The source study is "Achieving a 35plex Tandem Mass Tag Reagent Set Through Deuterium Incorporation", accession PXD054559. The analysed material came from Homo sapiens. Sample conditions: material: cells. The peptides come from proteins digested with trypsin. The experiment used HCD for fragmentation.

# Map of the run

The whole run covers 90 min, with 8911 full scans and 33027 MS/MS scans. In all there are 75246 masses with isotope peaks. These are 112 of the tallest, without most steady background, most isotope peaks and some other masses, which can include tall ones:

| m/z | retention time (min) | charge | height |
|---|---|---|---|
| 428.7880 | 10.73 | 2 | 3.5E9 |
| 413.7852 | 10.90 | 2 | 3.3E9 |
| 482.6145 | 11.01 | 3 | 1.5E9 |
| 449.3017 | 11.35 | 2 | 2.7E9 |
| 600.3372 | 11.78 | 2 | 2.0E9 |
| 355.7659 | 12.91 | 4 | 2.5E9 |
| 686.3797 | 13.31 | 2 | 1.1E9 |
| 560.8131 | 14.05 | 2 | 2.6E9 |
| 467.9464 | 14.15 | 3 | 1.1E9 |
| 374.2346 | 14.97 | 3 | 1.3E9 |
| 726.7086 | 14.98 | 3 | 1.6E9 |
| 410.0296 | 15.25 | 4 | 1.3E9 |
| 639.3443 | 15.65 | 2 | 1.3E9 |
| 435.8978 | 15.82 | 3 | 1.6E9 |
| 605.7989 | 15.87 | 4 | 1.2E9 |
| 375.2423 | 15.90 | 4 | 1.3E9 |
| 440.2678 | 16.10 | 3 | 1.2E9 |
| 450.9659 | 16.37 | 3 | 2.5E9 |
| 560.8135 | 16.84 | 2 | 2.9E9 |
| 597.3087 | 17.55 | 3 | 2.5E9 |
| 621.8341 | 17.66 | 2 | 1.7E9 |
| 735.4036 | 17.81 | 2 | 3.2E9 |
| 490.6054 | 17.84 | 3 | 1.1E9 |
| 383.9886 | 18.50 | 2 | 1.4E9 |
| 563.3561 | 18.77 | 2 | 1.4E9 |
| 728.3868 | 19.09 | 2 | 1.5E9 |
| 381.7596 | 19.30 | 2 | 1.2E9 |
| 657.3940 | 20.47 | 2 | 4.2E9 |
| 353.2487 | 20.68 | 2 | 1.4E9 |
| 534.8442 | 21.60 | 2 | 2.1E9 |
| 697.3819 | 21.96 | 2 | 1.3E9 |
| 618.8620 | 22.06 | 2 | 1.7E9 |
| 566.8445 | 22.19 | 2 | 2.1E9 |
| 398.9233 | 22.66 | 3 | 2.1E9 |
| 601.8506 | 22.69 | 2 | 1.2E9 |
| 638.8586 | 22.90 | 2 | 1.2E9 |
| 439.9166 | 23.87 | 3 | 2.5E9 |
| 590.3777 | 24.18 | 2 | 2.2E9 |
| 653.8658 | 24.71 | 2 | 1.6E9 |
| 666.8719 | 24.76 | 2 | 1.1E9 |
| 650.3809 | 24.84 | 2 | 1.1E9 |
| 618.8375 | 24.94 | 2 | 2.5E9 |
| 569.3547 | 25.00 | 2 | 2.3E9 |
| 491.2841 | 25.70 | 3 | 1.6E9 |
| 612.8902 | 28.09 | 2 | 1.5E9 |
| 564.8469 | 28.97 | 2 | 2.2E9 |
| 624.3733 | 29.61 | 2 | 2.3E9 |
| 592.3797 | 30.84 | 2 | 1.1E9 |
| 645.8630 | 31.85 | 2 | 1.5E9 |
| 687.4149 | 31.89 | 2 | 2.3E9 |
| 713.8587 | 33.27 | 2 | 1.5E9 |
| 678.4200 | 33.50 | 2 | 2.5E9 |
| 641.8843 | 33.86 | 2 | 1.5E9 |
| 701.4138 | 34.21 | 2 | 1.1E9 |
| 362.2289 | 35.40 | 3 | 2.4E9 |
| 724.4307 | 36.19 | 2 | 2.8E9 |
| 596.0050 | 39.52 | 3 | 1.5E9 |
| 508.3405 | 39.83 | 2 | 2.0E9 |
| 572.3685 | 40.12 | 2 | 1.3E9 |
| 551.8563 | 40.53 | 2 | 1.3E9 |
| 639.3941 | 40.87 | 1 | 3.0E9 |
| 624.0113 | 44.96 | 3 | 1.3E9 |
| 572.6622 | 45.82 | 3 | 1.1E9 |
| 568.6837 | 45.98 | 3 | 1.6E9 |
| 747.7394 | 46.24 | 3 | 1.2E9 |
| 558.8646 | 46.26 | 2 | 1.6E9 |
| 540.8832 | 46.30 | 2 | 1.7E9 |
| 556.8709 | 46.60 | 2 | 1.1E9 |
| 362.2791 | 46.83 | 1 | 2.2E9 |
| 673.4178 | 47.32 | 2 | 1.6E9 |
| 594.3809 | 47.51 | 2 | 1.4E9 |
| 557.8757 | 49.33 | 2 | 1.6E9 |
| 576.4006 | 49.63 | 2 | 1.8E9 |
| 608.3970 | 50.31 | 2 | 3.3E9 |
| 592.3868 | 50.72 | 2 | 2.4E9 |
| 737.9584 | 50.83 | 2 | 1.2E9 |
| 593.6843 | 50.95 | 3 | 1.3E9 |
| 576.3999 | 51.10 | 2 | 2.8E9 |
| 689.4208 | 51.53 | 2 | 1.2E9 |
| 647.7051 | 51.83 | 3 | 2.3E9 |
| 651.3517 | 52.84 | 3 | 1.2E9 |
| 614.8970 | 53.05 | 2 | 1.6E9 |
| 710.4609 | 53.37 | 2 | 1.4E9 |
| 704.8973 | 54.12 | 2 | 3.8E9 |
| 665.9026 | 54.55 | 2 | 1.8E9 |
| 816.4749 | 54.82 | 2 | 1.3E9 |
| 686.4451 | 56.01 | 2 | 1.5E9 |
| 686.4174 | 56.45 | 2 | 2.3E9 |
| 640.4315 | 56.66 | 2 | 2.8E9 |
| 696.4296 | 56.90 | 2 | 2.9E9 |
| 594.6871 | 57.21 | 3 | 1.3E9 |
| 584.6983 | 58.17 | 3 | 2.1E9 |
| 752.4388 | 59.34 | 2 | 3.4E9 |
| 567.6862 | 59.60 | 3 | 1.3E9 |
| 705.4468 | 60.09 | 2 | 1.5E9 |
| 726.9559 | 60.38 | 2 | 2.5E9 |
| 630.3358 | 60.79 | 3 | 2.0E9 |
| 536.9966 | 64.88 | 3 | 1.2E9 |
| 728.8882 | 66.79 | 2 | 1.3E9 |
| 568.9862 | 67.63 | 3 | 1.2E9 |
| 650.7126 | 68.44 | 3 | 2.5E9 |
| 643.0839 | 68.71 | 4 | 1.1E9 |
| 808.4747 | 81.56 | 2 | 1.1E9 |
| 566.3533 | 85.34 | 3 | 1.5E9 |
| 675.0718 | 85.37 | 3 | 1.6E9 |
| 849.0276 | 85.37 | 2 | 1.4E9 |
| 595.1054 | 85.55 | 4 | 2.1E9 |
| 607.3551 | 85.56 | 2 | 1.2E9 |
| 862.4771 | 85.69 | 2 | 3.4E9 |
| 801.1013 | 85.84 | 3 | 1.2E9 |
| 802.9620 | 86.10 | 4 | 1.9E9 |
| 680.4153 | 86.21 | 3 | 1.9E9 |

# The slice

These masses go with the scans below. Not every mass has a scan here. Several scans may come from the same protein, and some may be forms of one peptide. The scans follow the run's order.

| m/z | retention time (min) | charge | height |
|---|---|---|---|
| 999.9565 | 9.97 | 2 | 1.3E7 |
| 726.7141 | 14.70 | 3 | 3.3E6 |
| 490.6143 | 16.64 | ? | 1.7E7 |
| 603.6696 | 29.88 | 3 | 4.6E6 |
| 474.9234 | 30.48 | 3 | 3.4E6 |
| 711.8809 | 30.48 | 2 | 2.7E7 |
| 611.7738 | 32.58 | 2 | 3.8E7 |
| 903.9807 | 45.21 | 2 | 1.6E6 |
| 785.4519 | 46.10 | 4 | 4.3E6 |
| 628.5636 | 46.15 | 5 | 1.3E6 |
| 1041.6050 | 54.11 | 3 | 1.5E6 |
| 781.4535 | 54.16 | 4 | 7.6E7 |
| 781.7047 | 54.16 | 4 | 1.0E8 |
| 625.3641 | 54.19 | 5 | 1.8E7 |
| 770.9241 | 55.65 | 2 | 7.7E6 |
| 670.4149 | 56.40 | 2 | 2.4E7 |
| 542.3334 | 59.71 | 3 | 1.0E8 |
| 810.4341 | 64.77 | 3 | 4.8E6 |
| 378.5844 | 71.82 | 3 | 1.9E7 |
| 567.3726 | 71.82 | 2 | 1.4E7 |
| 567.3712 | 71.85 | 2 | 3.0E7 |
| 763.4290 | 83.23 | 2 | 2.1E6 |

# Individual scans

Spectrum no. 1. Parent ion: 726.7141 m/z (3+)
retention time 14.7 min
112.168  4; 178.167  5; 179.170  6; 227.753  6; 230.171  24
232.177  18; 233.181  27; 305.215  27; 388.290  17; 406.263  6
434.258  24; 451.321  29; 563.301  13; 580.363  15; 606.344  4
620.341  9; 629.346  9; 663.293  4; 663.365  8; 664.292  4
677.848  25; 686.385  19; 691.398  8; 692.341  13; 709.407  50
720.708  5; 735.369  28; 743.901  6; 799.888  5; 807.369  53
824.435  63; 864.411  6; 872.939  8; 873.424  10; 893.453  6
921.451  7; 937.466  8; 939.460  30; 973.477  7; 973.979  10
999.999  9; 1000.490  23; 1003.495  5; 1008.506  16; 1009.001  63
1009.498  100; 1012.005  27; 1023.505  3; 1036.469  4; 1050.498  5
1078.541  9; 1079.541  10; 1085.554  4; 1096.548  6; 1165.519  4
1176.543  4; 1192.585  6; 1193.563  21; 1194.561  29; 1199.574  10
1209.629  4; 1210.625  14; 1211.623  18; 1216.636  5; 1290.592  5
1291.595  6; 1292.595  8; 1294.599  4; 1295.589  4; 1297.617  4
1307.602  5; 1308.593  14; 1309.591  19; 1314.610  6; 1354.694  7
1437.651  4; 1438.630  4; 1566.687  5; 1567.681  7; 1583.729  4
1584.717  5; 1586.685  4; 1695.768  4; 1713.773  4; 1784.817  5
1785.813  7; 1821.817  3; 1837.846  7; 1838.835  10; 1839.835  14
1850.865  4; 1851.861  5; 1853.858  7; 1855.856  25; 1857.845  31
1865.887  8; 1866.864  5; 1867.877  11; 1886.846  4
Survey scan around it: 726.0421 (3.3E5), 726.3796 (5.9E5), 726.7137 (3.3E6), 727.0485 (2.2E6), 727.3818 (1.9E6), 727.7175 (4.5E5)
Match: [TMTpro]-EEEDK[TMTpro]DDEEK[TMTpro] [0.99]
Protein: Heat shock protein HSP 90-beta (HSP90AB1, P08238) (or a close relative)
Fragment annotation: 305.215 -> cleaved tag, 406.263 -> a1, 434.258 -> b1, 451.321 -> y1, 563.301 -> b2, 580.363 -> y2, 620.341 -> b5^2, 663.365 -> internal-DK[TMTpro]D, 677.848 -> b6^2, 686.385 -> y6^2, 691.398 -> y3-H2O, 692.341 -> b3, 709.407 -> y3, 720.708 -> parent-H2O^3, 735.369 -> b7^2, 743.901 -> y7^2, 799.888 -> b8^2, 807.369 -> b4, 824.435 -> y4, 864.411 -> b9^2, 872.939 -> y9^2, 921.451 -> y5-H2O, 939.460 -> y5, 1354.694 -> b6

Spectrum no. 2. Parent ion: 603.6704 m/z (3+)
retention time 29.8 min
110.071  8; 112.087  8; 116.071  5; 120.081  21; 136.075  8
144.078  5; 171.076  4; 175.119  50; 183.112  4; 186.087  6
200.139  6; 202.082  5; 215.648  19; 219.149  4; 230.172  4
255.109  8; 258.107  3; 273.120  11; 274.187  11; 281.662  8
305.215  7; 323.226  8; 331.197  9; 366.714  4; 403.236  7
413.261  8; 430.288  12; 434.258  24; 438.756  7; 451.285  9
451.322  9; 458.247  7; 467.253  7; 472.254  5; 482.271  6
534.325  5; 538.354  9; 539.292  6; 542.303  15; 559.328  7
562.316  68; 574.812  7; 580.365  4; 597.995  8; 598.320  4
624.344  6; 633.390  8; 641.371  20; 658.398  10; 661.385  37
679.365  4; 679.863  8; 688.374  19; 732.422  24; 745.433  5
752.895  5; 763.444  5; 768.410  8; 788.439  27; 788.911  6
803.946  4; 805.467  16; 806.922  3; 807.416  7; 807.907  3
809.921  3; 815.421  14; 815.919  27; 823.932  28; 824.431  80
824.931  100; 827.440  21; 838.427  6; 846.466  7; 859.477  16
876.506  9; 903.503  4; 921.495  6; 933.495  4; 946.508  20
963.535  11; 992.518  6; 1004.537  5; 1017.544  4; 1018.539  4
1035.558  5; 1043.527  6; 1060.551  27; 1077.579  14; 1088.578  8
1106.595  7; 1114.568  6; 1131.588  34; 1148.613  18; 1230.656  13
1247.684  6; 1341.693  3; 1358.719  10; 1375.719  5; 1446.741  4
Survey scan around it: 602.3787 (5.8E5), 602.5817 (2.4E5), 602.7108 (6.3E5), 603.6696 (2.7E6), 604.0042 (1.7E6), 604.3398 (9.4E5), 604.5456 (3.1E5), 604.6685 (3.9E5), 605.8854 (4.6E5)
Match: [TMTpro]-EQVANSAFVERVR [0.99]
Protein: Heat shock protein HSP 90-beta (HSP90AB1, P08238) (or a close relative)
Fragment annotation: 112.087 -> Imm-R-NH3, 120.081 -> Imm-F, 175.119 -> y1, 186.087 -> internal-AN, 202.082 -> internal-NS, 215.648 -> y3^2, 255.109 -> internal-ANS-H2O, 273.120 -> internal-ANS, 274.187 -> y2, 305.215 -> cleaved tag, 403.236 -> y6^2, 413.261 -> y3-NH3, 430.288 -> y3, 434.258 -> b1, 438.756 -> y7^2, 482.271 -> y8^2, 534.325 -> a2, 539.292 -> y9^2, 542.303 -> y4-NH3, 559.328 -> y4, 562.316 -> b2, 574.812 -> y10^2, 597.995 -> parent-NH3^3, 624.344 -> y11^2, 633.390 -> a3, 641.371 -> y5-NH3, 658.398 -> y5, 661.385 -> b3, 679.365 -> y12-H2O^2, 679.863 -> y12-NH3^2, 688.374 -> y12^2, 732.422 -> b4, 768.410 -> b11^2, 788.439 -> y6-NH3, 805.467 -> y6, 846.466 -> b5, 859.477 -> y7-NH3, 876.506 -> y7, 933.495 -> b6, 946.508 -> y8-NH3, 963.535 -> y8, 1004.537 -> b7, 1060.551 -> y9-NH3, 1077.579 -> y9, 1131.588 -> y10-NH3, 1148.613 -> y10, 1230.656 -> y11-NH3, 1247.684 -> y11, 1358.719 -> y12-NH3

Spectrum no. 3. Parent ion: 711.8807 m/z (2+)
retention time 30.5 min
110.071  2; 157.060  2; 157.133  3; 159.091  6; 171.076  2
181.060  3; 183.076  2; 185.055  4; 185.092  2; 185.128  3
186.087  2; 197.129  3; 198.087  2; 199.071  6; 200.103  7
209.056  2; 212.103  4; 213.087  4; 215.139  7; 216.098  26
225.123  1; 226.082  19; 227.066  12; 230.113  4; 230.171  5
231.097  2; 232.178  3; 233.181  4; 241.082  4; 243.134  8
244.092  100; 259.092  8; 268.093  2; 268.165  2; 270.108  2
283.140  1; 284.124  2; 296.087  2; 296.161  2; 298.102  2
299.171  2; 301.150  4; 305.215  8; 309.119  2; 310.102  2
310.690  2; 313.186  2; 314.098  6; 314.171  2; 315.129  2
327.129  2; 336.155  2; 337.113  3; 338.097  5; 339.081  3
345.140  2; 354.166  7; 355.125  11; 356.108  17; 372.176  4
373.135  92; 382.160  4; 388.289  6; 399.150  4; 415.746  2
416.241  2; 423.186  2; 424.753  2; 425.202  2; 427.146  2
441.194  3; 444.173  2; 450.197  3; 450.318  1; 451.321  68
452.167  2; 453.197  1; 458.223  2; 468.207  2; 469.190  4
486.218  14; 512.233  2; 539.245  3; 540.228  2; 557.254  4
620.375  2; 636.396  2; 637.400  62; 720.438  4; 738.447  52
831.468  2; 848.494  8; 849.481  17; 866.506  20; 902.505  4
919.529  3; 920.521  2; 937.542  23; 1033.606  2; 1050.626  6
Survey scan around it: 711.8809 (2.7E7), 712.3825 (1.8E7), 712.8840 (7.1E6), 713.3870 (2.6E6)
Match: NEELAQTWK[TMTpro] [0.99]
Protein: Nuclear protein localization protein 4 homolog (NPLOC4, Q8TAT6)
Fragment annotation: 157.133 -> internal-LA-CO, 159.091 -> Imm-W, 185.128 -> internal-LA, 200.103 -> internal-AQ, 212.103 -> internal-QT-H2O, 215.139 -> internal-EL-CO, 216.098 -> a2, 225.123 -> internal-EL-H2O, 226.082 -> b2-H2O, 227.066 -> b2-NH3, 230.113 -> internal-QT, 231.097 -> internal-EE-CO, 241.082 -> internal-EE-H2O, 243.134 -> internal-EL, 244.092 -> b2, 259.092 -> internal-EE, 283.140 -> internal-AQT-H2O, 296.161 -> internal-ELA-H2O, 301.150 -> internal-AQT, 305.215 -> cleaved tag, 313.186 -> internal-LAQ, 314.171 -> internal-ELA, 345.140 -> a3, 354.166 -> internal-EEL-H2O, 355.125 -> b3-H2O, 356.108 -> b3-NH3, 372.176 -> internal-EEL, 373.135 -> b3, 424.753 -> y4-H2O^2, 451.321 -> y1, 458.223 -> a4, 468.207 -> b4-H2O, 469.190 -> b4-NH3, 486.218 -> b4, 539.245 -> b5-H2O, 540.228 -> b5-NH3, 557.254 -> b5, 620.375 -> y2-NH3, 637.400 -> y2, 720.438 -> y3-H2O, 738.447 -> y3, 848.494 -> y4-H2O, 849.481 -> y4-NH3, 866.506 -> y4, 919.529 -> y5-H2O, 920.521 -> y5-NH3, 937.542 -> y5, 1033.606 -> y6-NH3, 1050.626 -> y6

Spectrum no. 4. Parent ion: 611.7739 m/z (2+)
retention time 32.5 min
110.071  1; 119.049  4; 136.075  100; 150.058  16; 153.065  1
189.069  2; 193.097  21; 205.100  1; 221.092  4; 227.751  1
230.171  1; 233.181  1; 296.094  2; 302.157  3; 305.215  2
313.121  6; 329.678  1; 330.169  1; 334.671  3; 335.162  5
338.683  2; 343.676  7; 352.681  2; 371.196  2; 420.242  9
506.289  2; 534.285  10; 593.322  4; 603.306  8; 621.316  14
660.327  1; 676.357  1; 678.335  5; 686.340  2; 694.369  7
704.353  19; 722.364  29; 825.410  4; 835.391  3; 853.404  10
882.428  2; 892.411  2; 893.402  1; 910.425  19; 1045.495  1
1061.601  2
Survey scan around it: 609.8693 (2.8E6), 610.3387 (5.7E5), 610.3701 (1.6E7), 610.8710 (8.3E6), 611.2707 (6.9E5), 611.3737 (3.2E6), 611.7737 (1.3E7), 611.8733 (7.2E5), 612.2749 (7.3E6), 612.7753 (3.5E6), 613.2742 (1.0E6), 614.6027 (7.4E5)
Match: [TMTpro]-DNSTMGYM [0.99]
Protein: Heat shock protein HSP 90-beta (HSP90AB1, P08238) (or a close relative)
Fragment annotation: 136.075 -> Imm-Y, 150.058 -> y1, 189.069 -> internal-MG, 193.097 -> internal-GY-CO, 221.092 -> internal-GY, 305.215 -> cleaved tag, 313.121 -> y2, 420.242 -> b1, 506.289 -> a2, 534.285 -> b2, 593.322 -> a3, 603.306 -> b3-H2O, 621.316 -> b3, 694.369 -> a4, 704.353 -> b4-H2O, 722.364 -> b4, 825.410 -> a5, 835.391 -> b5-H2O, 853.404 -> b5, 882.428 -> a6, 892.411 -> b6-H2O, 893.402 -> b6-NH3, 910.425 -> b6

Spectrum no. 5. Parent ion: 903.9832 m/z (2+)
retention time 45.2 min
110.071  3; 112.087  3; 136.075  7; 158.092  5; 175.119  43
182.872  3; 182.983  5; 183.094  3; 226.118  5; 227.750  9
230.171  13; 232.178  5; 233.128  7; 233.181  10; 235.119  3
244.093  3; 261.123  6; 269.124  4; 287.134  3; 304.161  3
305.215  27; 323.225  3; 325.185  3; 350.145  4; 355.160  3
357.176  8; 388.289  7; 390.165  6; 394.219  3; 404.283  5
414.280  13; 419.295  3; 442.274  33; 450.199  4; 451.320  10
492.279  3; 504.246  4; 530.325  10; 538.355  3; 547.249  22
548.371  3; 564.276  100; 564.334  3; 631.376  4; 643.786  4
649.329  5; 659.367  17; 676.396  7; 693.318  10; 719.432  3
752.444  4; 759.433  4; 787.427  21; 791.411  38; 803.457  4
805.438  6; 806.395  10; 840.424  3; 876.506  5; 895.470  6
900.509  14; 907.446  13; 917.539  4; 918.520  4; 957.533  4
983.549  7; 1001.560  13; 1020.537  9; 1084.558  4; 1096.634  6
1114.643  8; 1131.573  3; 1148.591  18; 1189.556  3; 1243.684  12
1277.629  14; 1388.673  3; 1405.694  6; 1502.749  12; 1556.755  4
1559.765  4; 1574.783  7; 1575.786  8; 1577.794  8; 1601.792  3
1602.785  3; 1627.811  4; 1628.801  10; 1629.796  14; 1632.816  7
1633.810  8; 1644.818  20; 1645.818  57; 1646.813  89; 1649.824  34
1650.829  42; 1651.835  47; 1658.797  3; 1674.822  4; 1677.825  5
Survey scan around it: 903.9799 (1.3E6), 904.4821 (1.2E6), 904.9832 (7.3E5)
Match: [TMTpro]-PQEQLTLEPYER [0.99]
Protein: rRNA 2'-O-methyltransferase fibrillarin (FBL, P22087) (or a close relative)
Fragment annotation: 112.087 -> Imm-R-NH3, 136.075 -> Imm-Y, 158.092 -> y1-NH3, 175.119 -> y1, 287.134 -> y2-NH3, 304.161 -> y2, 305.215 -> cleaved tag, 390.165 -> internal-EPY, 450.199 -> y3-NH3, 530.325 -> b2, 547.249 -> y4-NH3, 564.276 -> y4, 631.376 -> a3, 659.367 -> b3, 693.318 -> y5, 759.433 -> a4, 787.427 -> b4, 806.395 -> y6, 895.470 -> parent-NH3^2, 900.509 -> b5, 907.446 -> y7, 983.549 -> b6-H2O, 1001.560 -> b6, 1020.537 -> y8, 1096.634 -> b7-H2O, 1114.643 -> b7, 1131.573 -> y9-NH3, 1148.591 -> y9, 1243.684 -> b8, 1277.629 -> y10, 1388.673 -> y11-NH3, 1405.694 -> y11

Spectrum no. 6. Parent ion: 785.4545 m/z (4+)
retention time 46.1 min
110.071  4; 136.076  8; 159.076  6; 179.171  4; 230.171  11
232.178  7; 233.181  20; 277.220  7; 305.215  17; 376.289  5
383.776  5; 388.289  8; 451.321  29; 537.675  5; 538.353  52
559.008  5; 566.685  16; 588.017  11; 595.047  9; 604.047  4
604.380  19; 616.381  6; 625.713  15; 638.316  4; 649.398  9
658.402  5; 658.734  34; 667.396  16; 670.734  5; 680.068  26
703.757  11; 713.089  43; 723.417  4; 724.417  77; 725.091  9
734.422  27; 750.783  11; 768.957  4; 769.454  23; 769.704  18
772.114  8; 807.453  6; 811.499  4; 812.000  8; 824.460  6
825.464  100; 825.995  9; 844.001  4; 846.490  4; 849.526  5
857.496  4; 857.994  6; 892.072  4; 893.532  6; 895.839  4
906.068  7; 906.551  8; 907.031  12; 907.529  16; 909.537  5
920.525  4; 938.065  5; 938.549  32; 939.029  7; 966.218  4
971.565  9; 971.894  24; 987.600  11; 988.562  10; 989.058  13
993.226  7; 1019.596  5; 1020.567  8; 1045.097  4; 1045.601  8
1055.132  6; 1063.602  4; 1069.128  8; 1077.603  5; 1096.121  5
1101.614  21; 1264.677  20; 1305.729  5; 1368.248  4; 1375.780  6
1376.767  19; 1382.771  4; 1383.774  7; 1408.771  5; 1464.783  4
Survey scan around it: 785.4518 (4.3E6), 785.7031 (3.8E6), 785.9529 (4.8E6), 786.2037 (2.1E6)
Match: [TMTpro]-M[Oxidation]K[TMTpro]ETQK[TMTpro]SIYYITGESK[TMTpro] [0.99]
Protein: Heat shock protein HSP 90-beta (HSP90AB1, P08238)
Fragment annotation: 136.076 -> Imm-Y, 159.076 -> internal-TG, 305.215 -> cleaved tag, 451.321 -> y1, 538.353 -> y2, 559.008 -> b6^3, 588.017 -> b7^3, 625.713 -> b8^3, 667.396 -> y3, 680.068 -> b9^3, 724.417 -> y4, 734.422 -> b10^3, 769.454 -> parent-CH4SO^4, 769.704 -> parent-CH4SO^4 13C, 772.114 -> b11^3, 807.453 -> y5-H2O, 825.464 -> y5, 938.065 -> b8^2, 938.549 -> y6, 1019.596 -> b9^2, 1063.602 -> y13^2, 1101.614 -> y7, 1264.677 -> y8, 1464.783 -> y10

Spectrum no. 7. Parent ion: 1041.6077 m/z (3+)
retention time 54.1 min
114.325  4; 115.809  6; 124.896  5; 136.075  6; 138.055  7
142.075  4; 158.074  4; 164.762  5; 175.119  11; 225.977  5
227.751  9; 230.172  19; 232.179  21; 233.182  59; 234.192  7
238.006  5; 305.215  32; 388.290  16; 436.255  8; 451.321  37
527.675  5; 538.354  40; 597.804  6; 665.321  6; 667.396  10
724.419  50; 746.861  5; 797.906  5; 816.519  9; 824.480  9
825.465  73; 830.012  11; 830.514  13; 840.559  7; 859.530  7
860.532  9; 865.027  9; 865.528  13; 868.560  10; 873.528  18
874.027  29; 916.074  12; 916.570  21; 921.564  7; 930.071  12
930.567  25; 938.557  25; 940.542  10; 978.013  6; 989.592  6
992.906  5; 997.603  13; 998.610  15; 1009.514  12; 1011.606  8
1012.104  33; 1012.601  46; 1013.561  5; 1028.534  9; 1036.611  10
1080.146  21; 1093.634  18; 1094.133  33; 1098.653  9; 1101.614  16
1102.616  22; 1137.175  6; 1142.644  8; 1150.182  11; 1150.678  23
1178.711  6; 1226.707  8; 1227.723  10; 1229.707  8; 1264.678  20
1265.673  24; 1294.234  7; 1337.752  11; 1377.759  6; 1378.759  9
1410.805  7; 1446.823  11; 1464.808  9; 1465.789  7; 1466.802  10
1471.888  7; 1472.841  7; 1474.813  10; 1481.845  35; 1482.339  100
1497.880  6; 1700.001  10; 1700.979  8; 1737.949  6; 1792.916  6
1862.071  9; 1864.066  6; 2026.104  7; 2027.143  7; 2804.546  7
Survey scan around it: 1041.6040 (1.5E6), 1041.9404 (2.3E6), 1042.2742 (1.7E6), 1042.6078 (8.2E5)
Relative to scan 6, the neutral mass is about 15.99 Da lighter. The peaks in common include scan 6's y2, y3, y4, y5, y6, y7, y8 and y10. Moved by the same mass, divided by the ion's charge: scan 6's b8^2 to 930.071, b9^2 to 1011.606.
Match: [TMTpro]-MK[TMTpro]ETQK[TMTpro]SIYYITGESK[TMTpro] [0.90]
Protein: Heat shock protein HSP 90-beta (HSP90AB1, P08238)
Fragment annotation: 136.075 -> Imm-Y, 305.215 -> cleaved tag, 436.255 -> b1, 451.321 -> y1, 538.354 -> y2, 667.396 -> y3, 724.419 -> y4, 825.465 -> y5, 830.012 -> b6^2, 830.514 -> b6^2 13C, 840.559 -> a2, 868.560 -> b2, 873.528 -> b7^2, 874.027 -> b7^2 13C, 921.564 -> b8-NH3^2, 930.071 -> b8^2, 930.567 -> b8^2 13C, 938.557 -> y6, 940.542 -> y11-NH3^2, 997.603 -> b3, 998.610 -> b3 13C, 1011.606 -> b9^2, 1098.653 -> b4, 1101.614 -> y7, 1102.616 -> y7 13C, 1226.707 -> b5, 1264.678 -> y8, 1265.673 -> y8 13C, 1377.759 -> y9, 1378.759 -> y9 13C, 1464.808 -> y10

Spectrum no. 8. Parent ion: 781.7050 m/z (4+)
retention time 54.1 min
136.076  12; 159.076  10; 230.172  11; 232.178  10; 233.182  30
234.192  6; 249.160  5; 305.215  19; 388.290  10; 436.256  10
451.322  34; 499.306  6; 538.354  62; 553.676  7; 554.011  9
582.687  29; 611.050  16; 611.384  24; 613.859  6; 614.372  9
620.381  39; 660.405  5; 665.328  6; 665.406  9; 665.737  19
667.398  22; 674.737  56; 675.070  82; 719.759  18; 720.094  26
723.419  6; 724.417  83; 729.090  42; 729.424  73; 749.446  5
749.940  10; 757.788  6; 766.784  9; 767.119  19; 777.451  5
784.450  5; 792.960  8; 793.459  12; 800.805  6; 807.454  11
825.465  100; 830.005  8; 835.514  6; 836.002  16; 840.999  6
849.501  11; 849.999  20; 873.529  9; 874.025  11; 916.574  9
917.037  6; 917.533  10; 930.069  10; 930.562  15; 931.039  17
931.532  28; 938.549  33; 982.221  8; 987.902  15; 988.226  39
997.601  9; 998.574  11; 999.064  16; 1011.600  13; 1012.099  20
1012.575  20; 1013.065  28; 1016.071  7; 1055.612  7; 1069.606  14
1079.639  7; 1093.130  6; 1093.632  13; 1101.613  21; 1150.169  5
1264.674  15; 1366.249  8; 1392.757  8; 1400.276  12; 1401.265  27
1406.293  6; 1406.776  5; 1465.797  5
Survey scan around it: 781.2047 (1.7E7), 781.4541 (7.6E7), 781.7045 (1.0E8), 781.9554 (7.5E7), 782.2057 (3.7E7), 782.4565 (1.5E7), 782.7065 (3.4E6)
Match: [TMTpro]-MK[TMTpro]ETQK[TMTpro]SIYYITGESK[TMTpro] picked at isotope +1 [0.99]
Protein: Heat shock protein HSP 90-beta (HSP90AB1, P08238)
Fragment annotation: 136.076 -> Imm-Y, 159.076 -> internal-TG, 305.215 -> cleaved tag, 436.256 -> b1, 451.322 -> y1, 499.306 -> b3^2, 538.354 -> y2, 553.676 -> b6^3, 554.011 -> b6^3 13C, 582.687 -> b7^3, 613.859 -> b5^2, 620.381 -> b8^3, 667.398 -> y3, 674.737 -> b9^3, 675.070 -> b9^3 13C, 724.417 -> y4, 729.090 -> b10^3, 729.424 -> b10^3 13C, 749.446 -> internal-TQK[TMTpro]S, 766.784 -> b11^3, 767.119 -> b11^3 13C, 807.454 -> y5-H2O, 825.465 -> y5, 830.005 -> b6^2, 873.529 -> b7^2, 874.025 -> b7^2 13C, 930.069 -> b8^2, 938.549 -> y6, 997.601 -> b3, 1011.600 -> b9^2, 1012.099 -> b9^2 13C, 1093.130 -> b10^2, 1093.632 -> b10^2 13C, 1101.613 -> y7, 1264.674 -> y8

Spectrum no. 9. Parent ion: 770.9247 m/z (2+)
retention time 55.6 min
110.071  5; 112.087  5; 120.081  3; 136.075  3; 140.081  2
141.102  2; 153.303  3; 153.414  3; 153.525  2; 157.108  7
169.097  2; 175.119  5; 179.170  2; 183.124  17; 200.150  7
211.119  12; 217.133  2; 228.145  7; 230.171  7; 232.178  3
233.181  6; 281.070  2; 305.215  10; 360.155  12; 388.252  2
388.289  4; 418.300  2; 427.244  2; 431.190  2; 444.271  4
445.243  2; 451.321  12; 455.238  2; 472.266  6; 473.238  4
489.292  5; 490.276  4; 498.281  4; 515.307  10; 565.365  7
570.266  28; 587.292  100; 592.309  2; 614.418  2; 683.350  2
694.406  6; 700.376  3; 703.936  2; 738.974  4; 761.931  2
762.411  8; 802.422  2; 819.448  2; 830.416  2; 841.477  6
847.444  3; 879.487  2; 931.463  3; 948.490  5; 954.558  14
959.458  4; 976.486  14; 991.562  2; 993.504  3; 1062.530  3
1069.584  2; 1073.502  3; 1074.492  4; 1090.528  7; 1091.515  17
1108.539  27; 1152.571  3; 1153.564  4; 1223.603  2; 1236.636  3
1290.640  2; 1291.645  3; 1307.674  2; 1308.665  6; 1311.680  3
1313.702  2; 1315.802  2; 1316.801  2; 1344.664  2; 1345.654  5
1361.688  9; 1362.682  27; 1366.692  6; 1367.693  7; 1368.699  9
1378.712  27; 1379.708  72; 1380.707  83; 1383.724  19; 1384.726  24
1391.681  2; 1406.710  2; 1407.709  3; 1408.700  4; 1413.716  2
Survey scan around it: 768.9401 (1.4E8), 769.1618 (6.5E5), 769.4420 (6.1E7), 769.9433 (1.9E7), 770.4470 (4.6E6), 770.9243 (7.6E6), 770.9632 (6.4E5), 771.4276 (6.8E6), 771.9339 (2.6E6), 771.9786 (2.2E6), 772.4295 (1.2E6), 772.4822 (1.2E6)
Match: RAPFDLFENK[TMTpro] [0.99]
Protein: Heat shock protein HSP 90-beta (HSP90AB1, P08238) (or a close relative)
Fragment annotation: 112.087 -> Imm-R-NH3, 120.081 -> Imm-F, 200.150 -> a2, 211.119 -> b2-NH3, 228.145 -> b2, 305.215 -> cleaved tag, 360.155 -> internal-PFD, 431.190 -> internal-APFD, 444.271 -> a4, 451.321 -> y1, 455.238 -> b4-NH3, 472.266 -> b4, 473.238 -> internal-PFDL, 565.365 -> y2, 570.266 -> b5-NH3, 587.292 -> b5, 683.350 -> b6-NH3, 694.406 -> y3, 700.376 -> b6, 762.411 -> parent-NH3^2, 819.448 -> a7, 830.416 -> b7-NH3, 841.477 -> y4, 847.444 -> b7, 948.490 -> a8, 954.558 -> y5, 959.458 -> b8-NH3, 976.486 -> b8, 1062.530 -> a9, 1069.584 -> y6, 1073.502 -> b9-NH3, 1090.528 -> b9, 1313.702 -> y8

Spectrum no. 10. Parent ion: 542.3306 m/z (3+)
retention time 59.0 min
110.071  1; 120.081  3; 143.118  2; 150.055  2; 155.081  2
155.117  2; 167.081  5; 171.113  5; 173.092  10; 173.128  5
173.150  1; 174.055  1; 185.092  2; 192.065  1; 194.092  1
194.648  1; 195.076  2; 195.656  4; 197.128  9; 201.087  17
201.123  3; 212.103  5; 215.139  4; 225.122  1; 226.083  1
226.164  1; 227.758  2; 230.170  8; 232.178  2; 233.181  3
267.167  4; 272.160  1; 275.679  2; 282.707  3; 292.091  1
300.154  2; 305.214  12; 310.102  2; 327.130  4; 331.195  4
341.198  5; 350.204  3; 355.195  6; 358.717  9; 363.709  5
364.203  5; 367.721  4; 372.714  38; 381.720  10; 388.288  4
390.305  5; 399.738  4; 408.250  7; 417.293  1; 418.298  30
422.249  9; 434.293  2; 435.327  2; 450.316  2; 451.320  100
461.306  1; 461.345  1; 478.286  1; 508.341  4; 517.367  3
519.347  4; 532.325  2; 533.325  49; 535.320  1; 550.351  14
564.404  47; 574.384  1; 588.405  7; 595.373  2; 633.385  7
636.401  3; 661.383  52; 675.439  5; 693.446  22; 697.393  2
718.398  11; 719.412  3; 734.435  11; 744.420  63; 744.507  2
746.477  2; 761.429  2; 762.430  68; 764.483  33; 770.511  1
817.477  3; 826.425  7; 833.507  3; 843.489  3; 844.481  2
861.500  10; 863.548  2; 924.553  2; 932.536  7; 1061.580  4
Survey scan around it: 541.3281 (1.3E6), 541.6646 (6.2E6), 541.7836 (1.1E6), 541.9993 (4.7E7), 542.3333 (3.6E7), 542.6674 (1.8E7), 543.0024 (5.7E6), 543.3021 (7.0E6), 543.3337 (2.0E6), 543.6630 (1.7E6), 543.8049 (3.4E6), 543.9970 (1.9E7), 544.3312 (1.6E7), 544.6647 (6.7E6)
Match: [TMTpro]-LDQTVAELK[TMTpro] [0.99]
Protein: Tubulin-specific chaperone cofactor E-like protein (TBCEL, Q5QJ74)
Fragment annotation: 143.118 -> internal-VA-CO, 171.113 -> internal-VA, 173.092 -> internal-AE-CO, 173.128 -> internal-TV-CO, 201.087 -> internal-AE, 201.123 -> internal-TV, 226.164 -> y1^2, 272.160 -> internal-TVA, 282.707 -> y2^2, 300.154 -> internal-VAE, 305.214 -> cleaved tag, 390.305 -> a1, 418.298 -> b1, 434.293 -> y1-NH3, 451.320 -> y1, 533.325 -> b2, 564.404 -> y2, 633.385 -> a3, 661.383 -> b3, 675.439 -> y3-H2O, 693.446 -> y3, 734.435 -> a4, 744.420 -> b4-H2O, 746.477 -> y4-H2O, 762.430 -> b4, 764.483 -> y4, 833.507 -> a5, 843.489 -> b5-H2O, 844.481 -> b5-NH3, 861.500 -> b5, 863.548 -> y5, 932.536 -> b6, 1061.580 -> b7

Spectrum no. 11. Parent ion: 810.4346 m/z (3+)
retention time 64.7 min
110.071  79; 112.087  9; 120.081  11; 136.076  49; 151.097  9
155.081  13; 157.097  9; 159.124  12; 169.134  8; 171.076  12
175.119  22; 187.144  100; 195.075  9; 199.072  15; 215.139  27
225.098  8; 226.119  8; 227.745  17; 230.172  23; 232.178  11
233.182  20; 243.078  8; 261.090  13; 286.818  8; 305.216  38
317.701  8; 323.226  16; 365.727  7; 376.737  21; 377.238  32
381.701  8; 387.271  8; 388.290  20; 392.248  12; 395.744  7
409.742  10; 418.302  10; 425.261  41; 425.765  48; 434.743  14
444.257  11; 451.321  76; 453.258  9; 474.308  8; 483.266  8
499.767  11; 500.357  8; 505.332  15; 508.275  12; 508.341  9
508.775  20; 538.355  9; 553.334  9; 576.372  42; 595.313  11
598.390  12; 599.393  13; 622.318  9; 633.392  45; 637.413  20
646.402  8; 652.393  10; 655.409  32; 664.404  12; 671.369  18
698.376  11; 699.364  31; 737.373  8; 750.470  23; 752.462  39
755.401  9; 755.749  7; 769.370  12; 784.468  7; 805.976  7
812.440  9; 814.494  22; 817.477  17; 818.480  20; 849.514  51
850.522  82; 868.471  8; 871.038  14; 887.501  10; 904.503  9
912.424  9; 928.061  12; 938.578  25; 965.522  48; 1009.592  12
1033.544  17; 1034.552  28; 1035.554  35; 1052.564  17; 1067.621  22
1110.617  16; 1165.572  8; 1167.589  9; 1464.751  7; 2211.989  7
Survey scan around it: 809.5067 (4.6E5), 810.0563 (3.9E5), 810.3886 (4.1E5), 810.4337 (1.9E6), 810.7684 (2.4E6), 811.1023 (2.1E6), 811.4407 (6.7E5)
Match: [TMTpro]-SLAGPSSEMETSVPPGFK[TMTpro] [0.99]
Protein: Nuclear protein localization protein 4 homolog (NPLOC4, Q8TAT6)
Fragment annotation: 120.081 -> Imm-F, 226.119 -> internal-AGP, 305.216 -> cleaved tag, 376.737 -> y4^2, 392.248 -> b1, 425.261 -> y5^2, 451.321 -> y1, 505.332 -> b2, 576.372 -> b3, 598.390 -> y2, 633.392 -> b4, 655.409 -> y3, 752.462 -> y4, 817.477 -> b6, 849.514 -> y5, 904.503 -> b7, 1033.544 -> b8

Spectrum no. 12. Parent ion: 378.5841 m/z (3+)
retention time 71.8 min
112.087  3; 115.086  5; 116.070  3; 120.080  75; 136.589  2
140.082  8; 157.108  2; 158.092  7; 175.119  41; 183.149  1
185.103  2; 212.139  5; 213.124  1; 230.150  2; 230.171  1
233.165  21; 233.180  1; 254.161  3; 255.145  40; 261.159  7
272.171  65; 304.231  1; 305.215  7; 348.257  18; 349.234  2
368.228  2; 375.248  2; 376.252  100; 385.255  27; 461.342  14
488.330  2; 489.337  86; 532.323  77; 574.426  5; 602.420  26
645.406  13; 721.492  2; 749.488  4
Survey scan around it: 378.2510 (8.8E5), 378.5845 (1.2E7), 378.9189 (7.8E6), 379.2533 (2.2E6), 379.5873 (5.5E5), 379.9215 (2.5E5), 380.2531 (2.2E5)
Match: [TMTpro]-ALLFIPR [0.95]
Protein: Heat shock protein HSP 90-beta (HSP90AB1, P08238) (or a close relative)
Fragment annotation: 112.087 -> Imm-R-NH3, 120.080 -> Imm-F, 136.589 -> y2^2, 157.108 -> y1-H2O, 158.092 -> y1-NH3, 175.119 -> y1, 233.165 -> internal-LF-CO, 254.161 -> y2-H2O, 255.145 -> y2-NH3, 261.159 -> internal-LF, 272.171 -> y2, 305.215 -> cleaved tag, 348.257 -> a1, 368.228 -> y3-NH3, 376.252 -> b1, 385.255 -> y3, 461.342 -> a2, 489.337 -> b2, 532.323 -> y4, 574.426 -> a3, 602.420 -> b3, 645.406 -> y5, 721.492 -> a4, 749.488 -> b4

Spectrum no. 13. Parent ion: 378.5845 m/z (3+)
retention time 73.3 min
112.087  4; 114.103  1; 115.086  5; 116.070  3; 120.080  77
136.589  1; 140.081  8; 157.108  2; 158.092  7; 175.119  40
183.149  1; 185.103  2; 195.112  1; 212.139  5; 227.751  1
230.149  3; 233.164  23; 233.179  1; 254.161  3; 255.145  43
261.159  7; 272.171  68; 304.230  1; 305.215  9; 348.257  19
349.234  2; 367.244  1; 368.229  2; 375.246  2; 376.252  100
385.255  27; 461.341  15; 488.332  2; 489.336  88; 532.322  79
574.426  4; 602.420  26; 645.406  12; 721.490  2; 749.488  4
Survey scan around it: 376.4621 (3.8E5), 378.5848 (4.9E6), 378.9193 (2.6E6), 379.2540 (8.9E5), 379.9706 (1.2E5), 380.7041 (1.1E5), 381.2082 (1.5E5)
The same precursor as scan 12, but 2 min later. Shared peaks include that scan's b3, b4, y1, y2, y2^2, y3, y4 and y5.
Match: [TMTpro]-ALLFIPR [0.95]
Protein: Heat shock protein HSP 90-beta (HSP90AB1, P08238) (or a close relative)
Fragment annotation: 112.087 -> Imm-R-NH3, 120.080 -> Imm-F, 136.589 -> y2^2, 157.108 -> y1-H2O, 158.092 -> y1-NH3, 175.119 -> y1, 233.164 -> internal-LF-CO, 254.161 -> y2-H2O, 255.145 -> y2-NH3, 261.159 -> internal-LF, 272.171 -> y2, 305.215 -> cleaved tag, 348.257 -> a1, 367.244 -> y3-H2O, 368.229 -> y3-NH3, 376.252 -> b1, 385.255 -> y3, 461.341 -> a2, 489.336 -> b2, 532.322 -> y4, 574.426 -> a3, 602.420 -> b3, 645.406 -> y5, 721.490 -> a4, 749.488 -> b4

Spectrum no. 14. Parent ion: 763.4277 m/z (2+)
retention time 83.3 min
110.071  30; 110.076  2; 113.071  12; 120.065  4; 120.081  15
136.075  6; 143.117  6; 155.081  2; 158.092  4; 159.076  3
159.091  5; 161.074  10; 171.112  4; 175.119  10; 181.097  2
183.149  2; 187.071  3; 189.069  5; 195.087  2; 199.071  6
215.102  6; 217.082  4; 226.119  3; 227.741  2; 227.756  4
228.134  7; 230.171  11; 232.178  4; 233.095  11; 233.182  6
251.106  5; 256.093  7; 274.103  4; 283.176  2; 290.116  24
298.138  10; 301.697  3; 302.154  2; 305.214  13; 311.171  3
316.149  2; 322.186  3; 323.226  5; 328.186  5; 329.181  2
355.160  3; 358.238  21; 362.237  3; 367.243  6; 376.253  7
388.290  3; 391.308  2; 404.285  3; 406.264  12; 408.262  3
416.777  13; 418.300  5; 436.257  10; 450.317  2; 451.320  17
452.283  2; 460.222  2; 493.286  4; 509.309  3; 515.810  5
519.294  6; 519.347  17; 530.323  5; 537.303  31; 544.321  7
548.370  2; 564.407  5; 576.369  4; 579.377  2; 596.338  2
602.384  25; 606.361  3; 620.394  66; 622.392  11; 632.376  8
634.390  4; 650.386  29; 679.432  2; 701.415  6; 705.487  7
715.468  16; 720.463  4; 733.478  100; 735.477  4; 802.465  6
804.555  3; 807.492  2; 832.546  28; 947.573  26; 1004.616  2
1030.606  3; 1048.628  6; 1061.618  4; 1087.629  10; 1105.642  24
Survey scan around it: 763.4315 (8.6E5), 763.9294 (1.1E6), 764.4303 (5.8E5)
Match: [TMTpro]-TLTIVDTGIGMT [0.50] or [TMTpro]-TLTLVDTGIGMT [0.50]
These differ only by I and L, which have the same mass.
Protein: Heat shock protein HSP 90-beta (HSP90AB1, P08238) (or a close relative)
Fragment annotation, assuming the first: 120.065 -> y1, 143.117 -> internal-GI-CO, 159.076 -> internal-TG, 161.074 -> internal-GM-CO, 171.112 -> internal-GI, 189.069 -> internal-GM, 199.071 -> internal-DT-H2O, 215.102 -> internal-VD, 217.082 -> internal-DT, 228.134 -> internal-GIG, 233.095 -> y2-H2O, 251.106 -> y2, 256.093 -> internal-DTG-H2O, 274.103 -> internal-DTG, 290.116 -> y3-H2O, 298.138 -> internal-VDT-H2O, 302.154 -> internal-IGM, 305.214 -> cleaved tag, 316.149 -> internal-VDT, 328.186 -> internal-IVD, 329.181 -> internal-TGIG, 406.264 -> b1, 460.222 -> y5-H2O, 519.347 -> b2, 602.384 -> b3-H2O, 620.394 -> b3, 705.487 -> a4, 715.468 -> b4-H2O, 733.478 -> b4, 804.555 -> a5, 832.546 -> b5, 947.573 -> b6, 1030.606 -> b7-H2O, 1048.628 -> b7, 1087.629 -> b8-H2O, 1105.642 -> b8

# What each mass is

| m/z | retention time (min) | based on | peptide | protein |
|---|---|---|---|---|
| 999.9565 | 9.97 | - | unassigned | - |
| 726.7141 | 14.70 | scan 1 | [TMTpro]-EEEDK[TMTpro]DDEEK[TMTpro] | HSP90AB1 (or a close relative) |
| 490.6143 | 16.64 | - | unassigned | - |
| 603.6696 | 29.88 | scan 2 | [TMTpro]-EQVANSAFVERVR | HSP90AB1 (or a close relative) |
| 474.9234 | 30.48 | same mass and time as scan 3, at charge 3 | NEELAQTWK[TMTpro] | NPLOC4 |
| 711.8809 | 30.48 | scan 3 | NEELAQTWK[TMTpro] | NPLOC4 |
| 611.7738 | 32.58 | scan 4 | [TMTpro]-DNSTMGYM | HSP90AB1 (or a close relative) |
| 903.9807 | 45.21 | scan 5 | [TMTpro]-PQEQLTLEPYER | FBL (or a close relative) |
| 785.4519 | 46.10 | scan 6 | [TMTpro]-M[Oxidation]K[TMTpro]ETQK[TMTpro]SIYYITGESK[TMTpro] | HSP90AB1 |
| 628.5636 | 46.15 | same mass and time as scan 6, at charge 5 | [TMTpro]-M[Oxidation]K[TMTpro]ETQK[TMTpro]SIYYITGESK[TMTpro] | HSP90AB1 |
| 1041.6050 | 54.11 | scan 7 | [TMTpro]-MK[TMTpro]ETQK[TMTpro]SIYYITGESK[TMTpro] | HSP90AB1 |
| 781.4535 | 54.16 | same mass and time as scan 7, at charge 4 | [TMTpro]-MK[TMTpro]ETQK[TMTpro]SIYYITGESK[TMTpro] | HSP90AB1 |
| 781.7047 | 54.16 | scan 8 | [TMTpro]-MK[TMTpro]ETQK[TMTpro]SIYYITGESK[TMTpro] picked at isotope +1 | HSP90AB1 |
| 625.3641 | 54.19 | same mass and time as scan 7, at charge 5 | [TMTpro]-MK[TMTpro]ETQK[TMTpro]SIYYITGESK[TMTpro] | HSP90AB1 |
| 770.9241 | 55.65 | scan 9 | RAPFDLFENK[TMTpro] | HSP90AB1 (or a close relative) |
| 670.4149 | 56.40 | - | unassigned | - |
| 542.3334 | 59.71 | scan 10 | [TMTpro]-LDQTVAELK[TMTpro] | TBCEL |
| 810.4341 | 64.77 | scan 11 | [TMTpro]-SLAGPSSEMETSVPPGFK[TMTpro] | NPLOC4 |
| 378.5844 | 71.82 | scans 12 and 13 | [TMTpro]-ALLFIPR | HSP90AB1 (or a close relative) |
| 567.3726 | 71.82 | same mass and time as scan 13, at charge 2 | [TMTpro]-ALLFIPR | HSP90AB1 (or a close relative) |
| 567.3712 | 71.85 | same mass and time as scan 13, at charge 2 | [TMTpro]-ALLFIPR | HSP90AB1 (or a close relative) |
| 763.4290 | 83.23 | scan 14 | [TMTpro]-TLTIVDTGIGMT (I or L uncertain) | HSP90AB1 (or a close relative) |

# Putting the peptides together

- Scans 1, 2, 4, 6, 7, 8, 9, 12, 13 and 14: 7 peptides of Heat shock protein HSP 90-beta (HSP90AB1, P08238). These scans cover residues 83-94, 238-247, 331-347, 476-504 and 613-620 of its 724 residues. 6 of the peptides could also come from a close relative.
- Scans 3 and 11: 2 peptides of Nuclear protein localization protein 4 homolog (NPLOC4, Q8TAT6). These scans cover residues 81-98 and 536-544 of its 608 residues.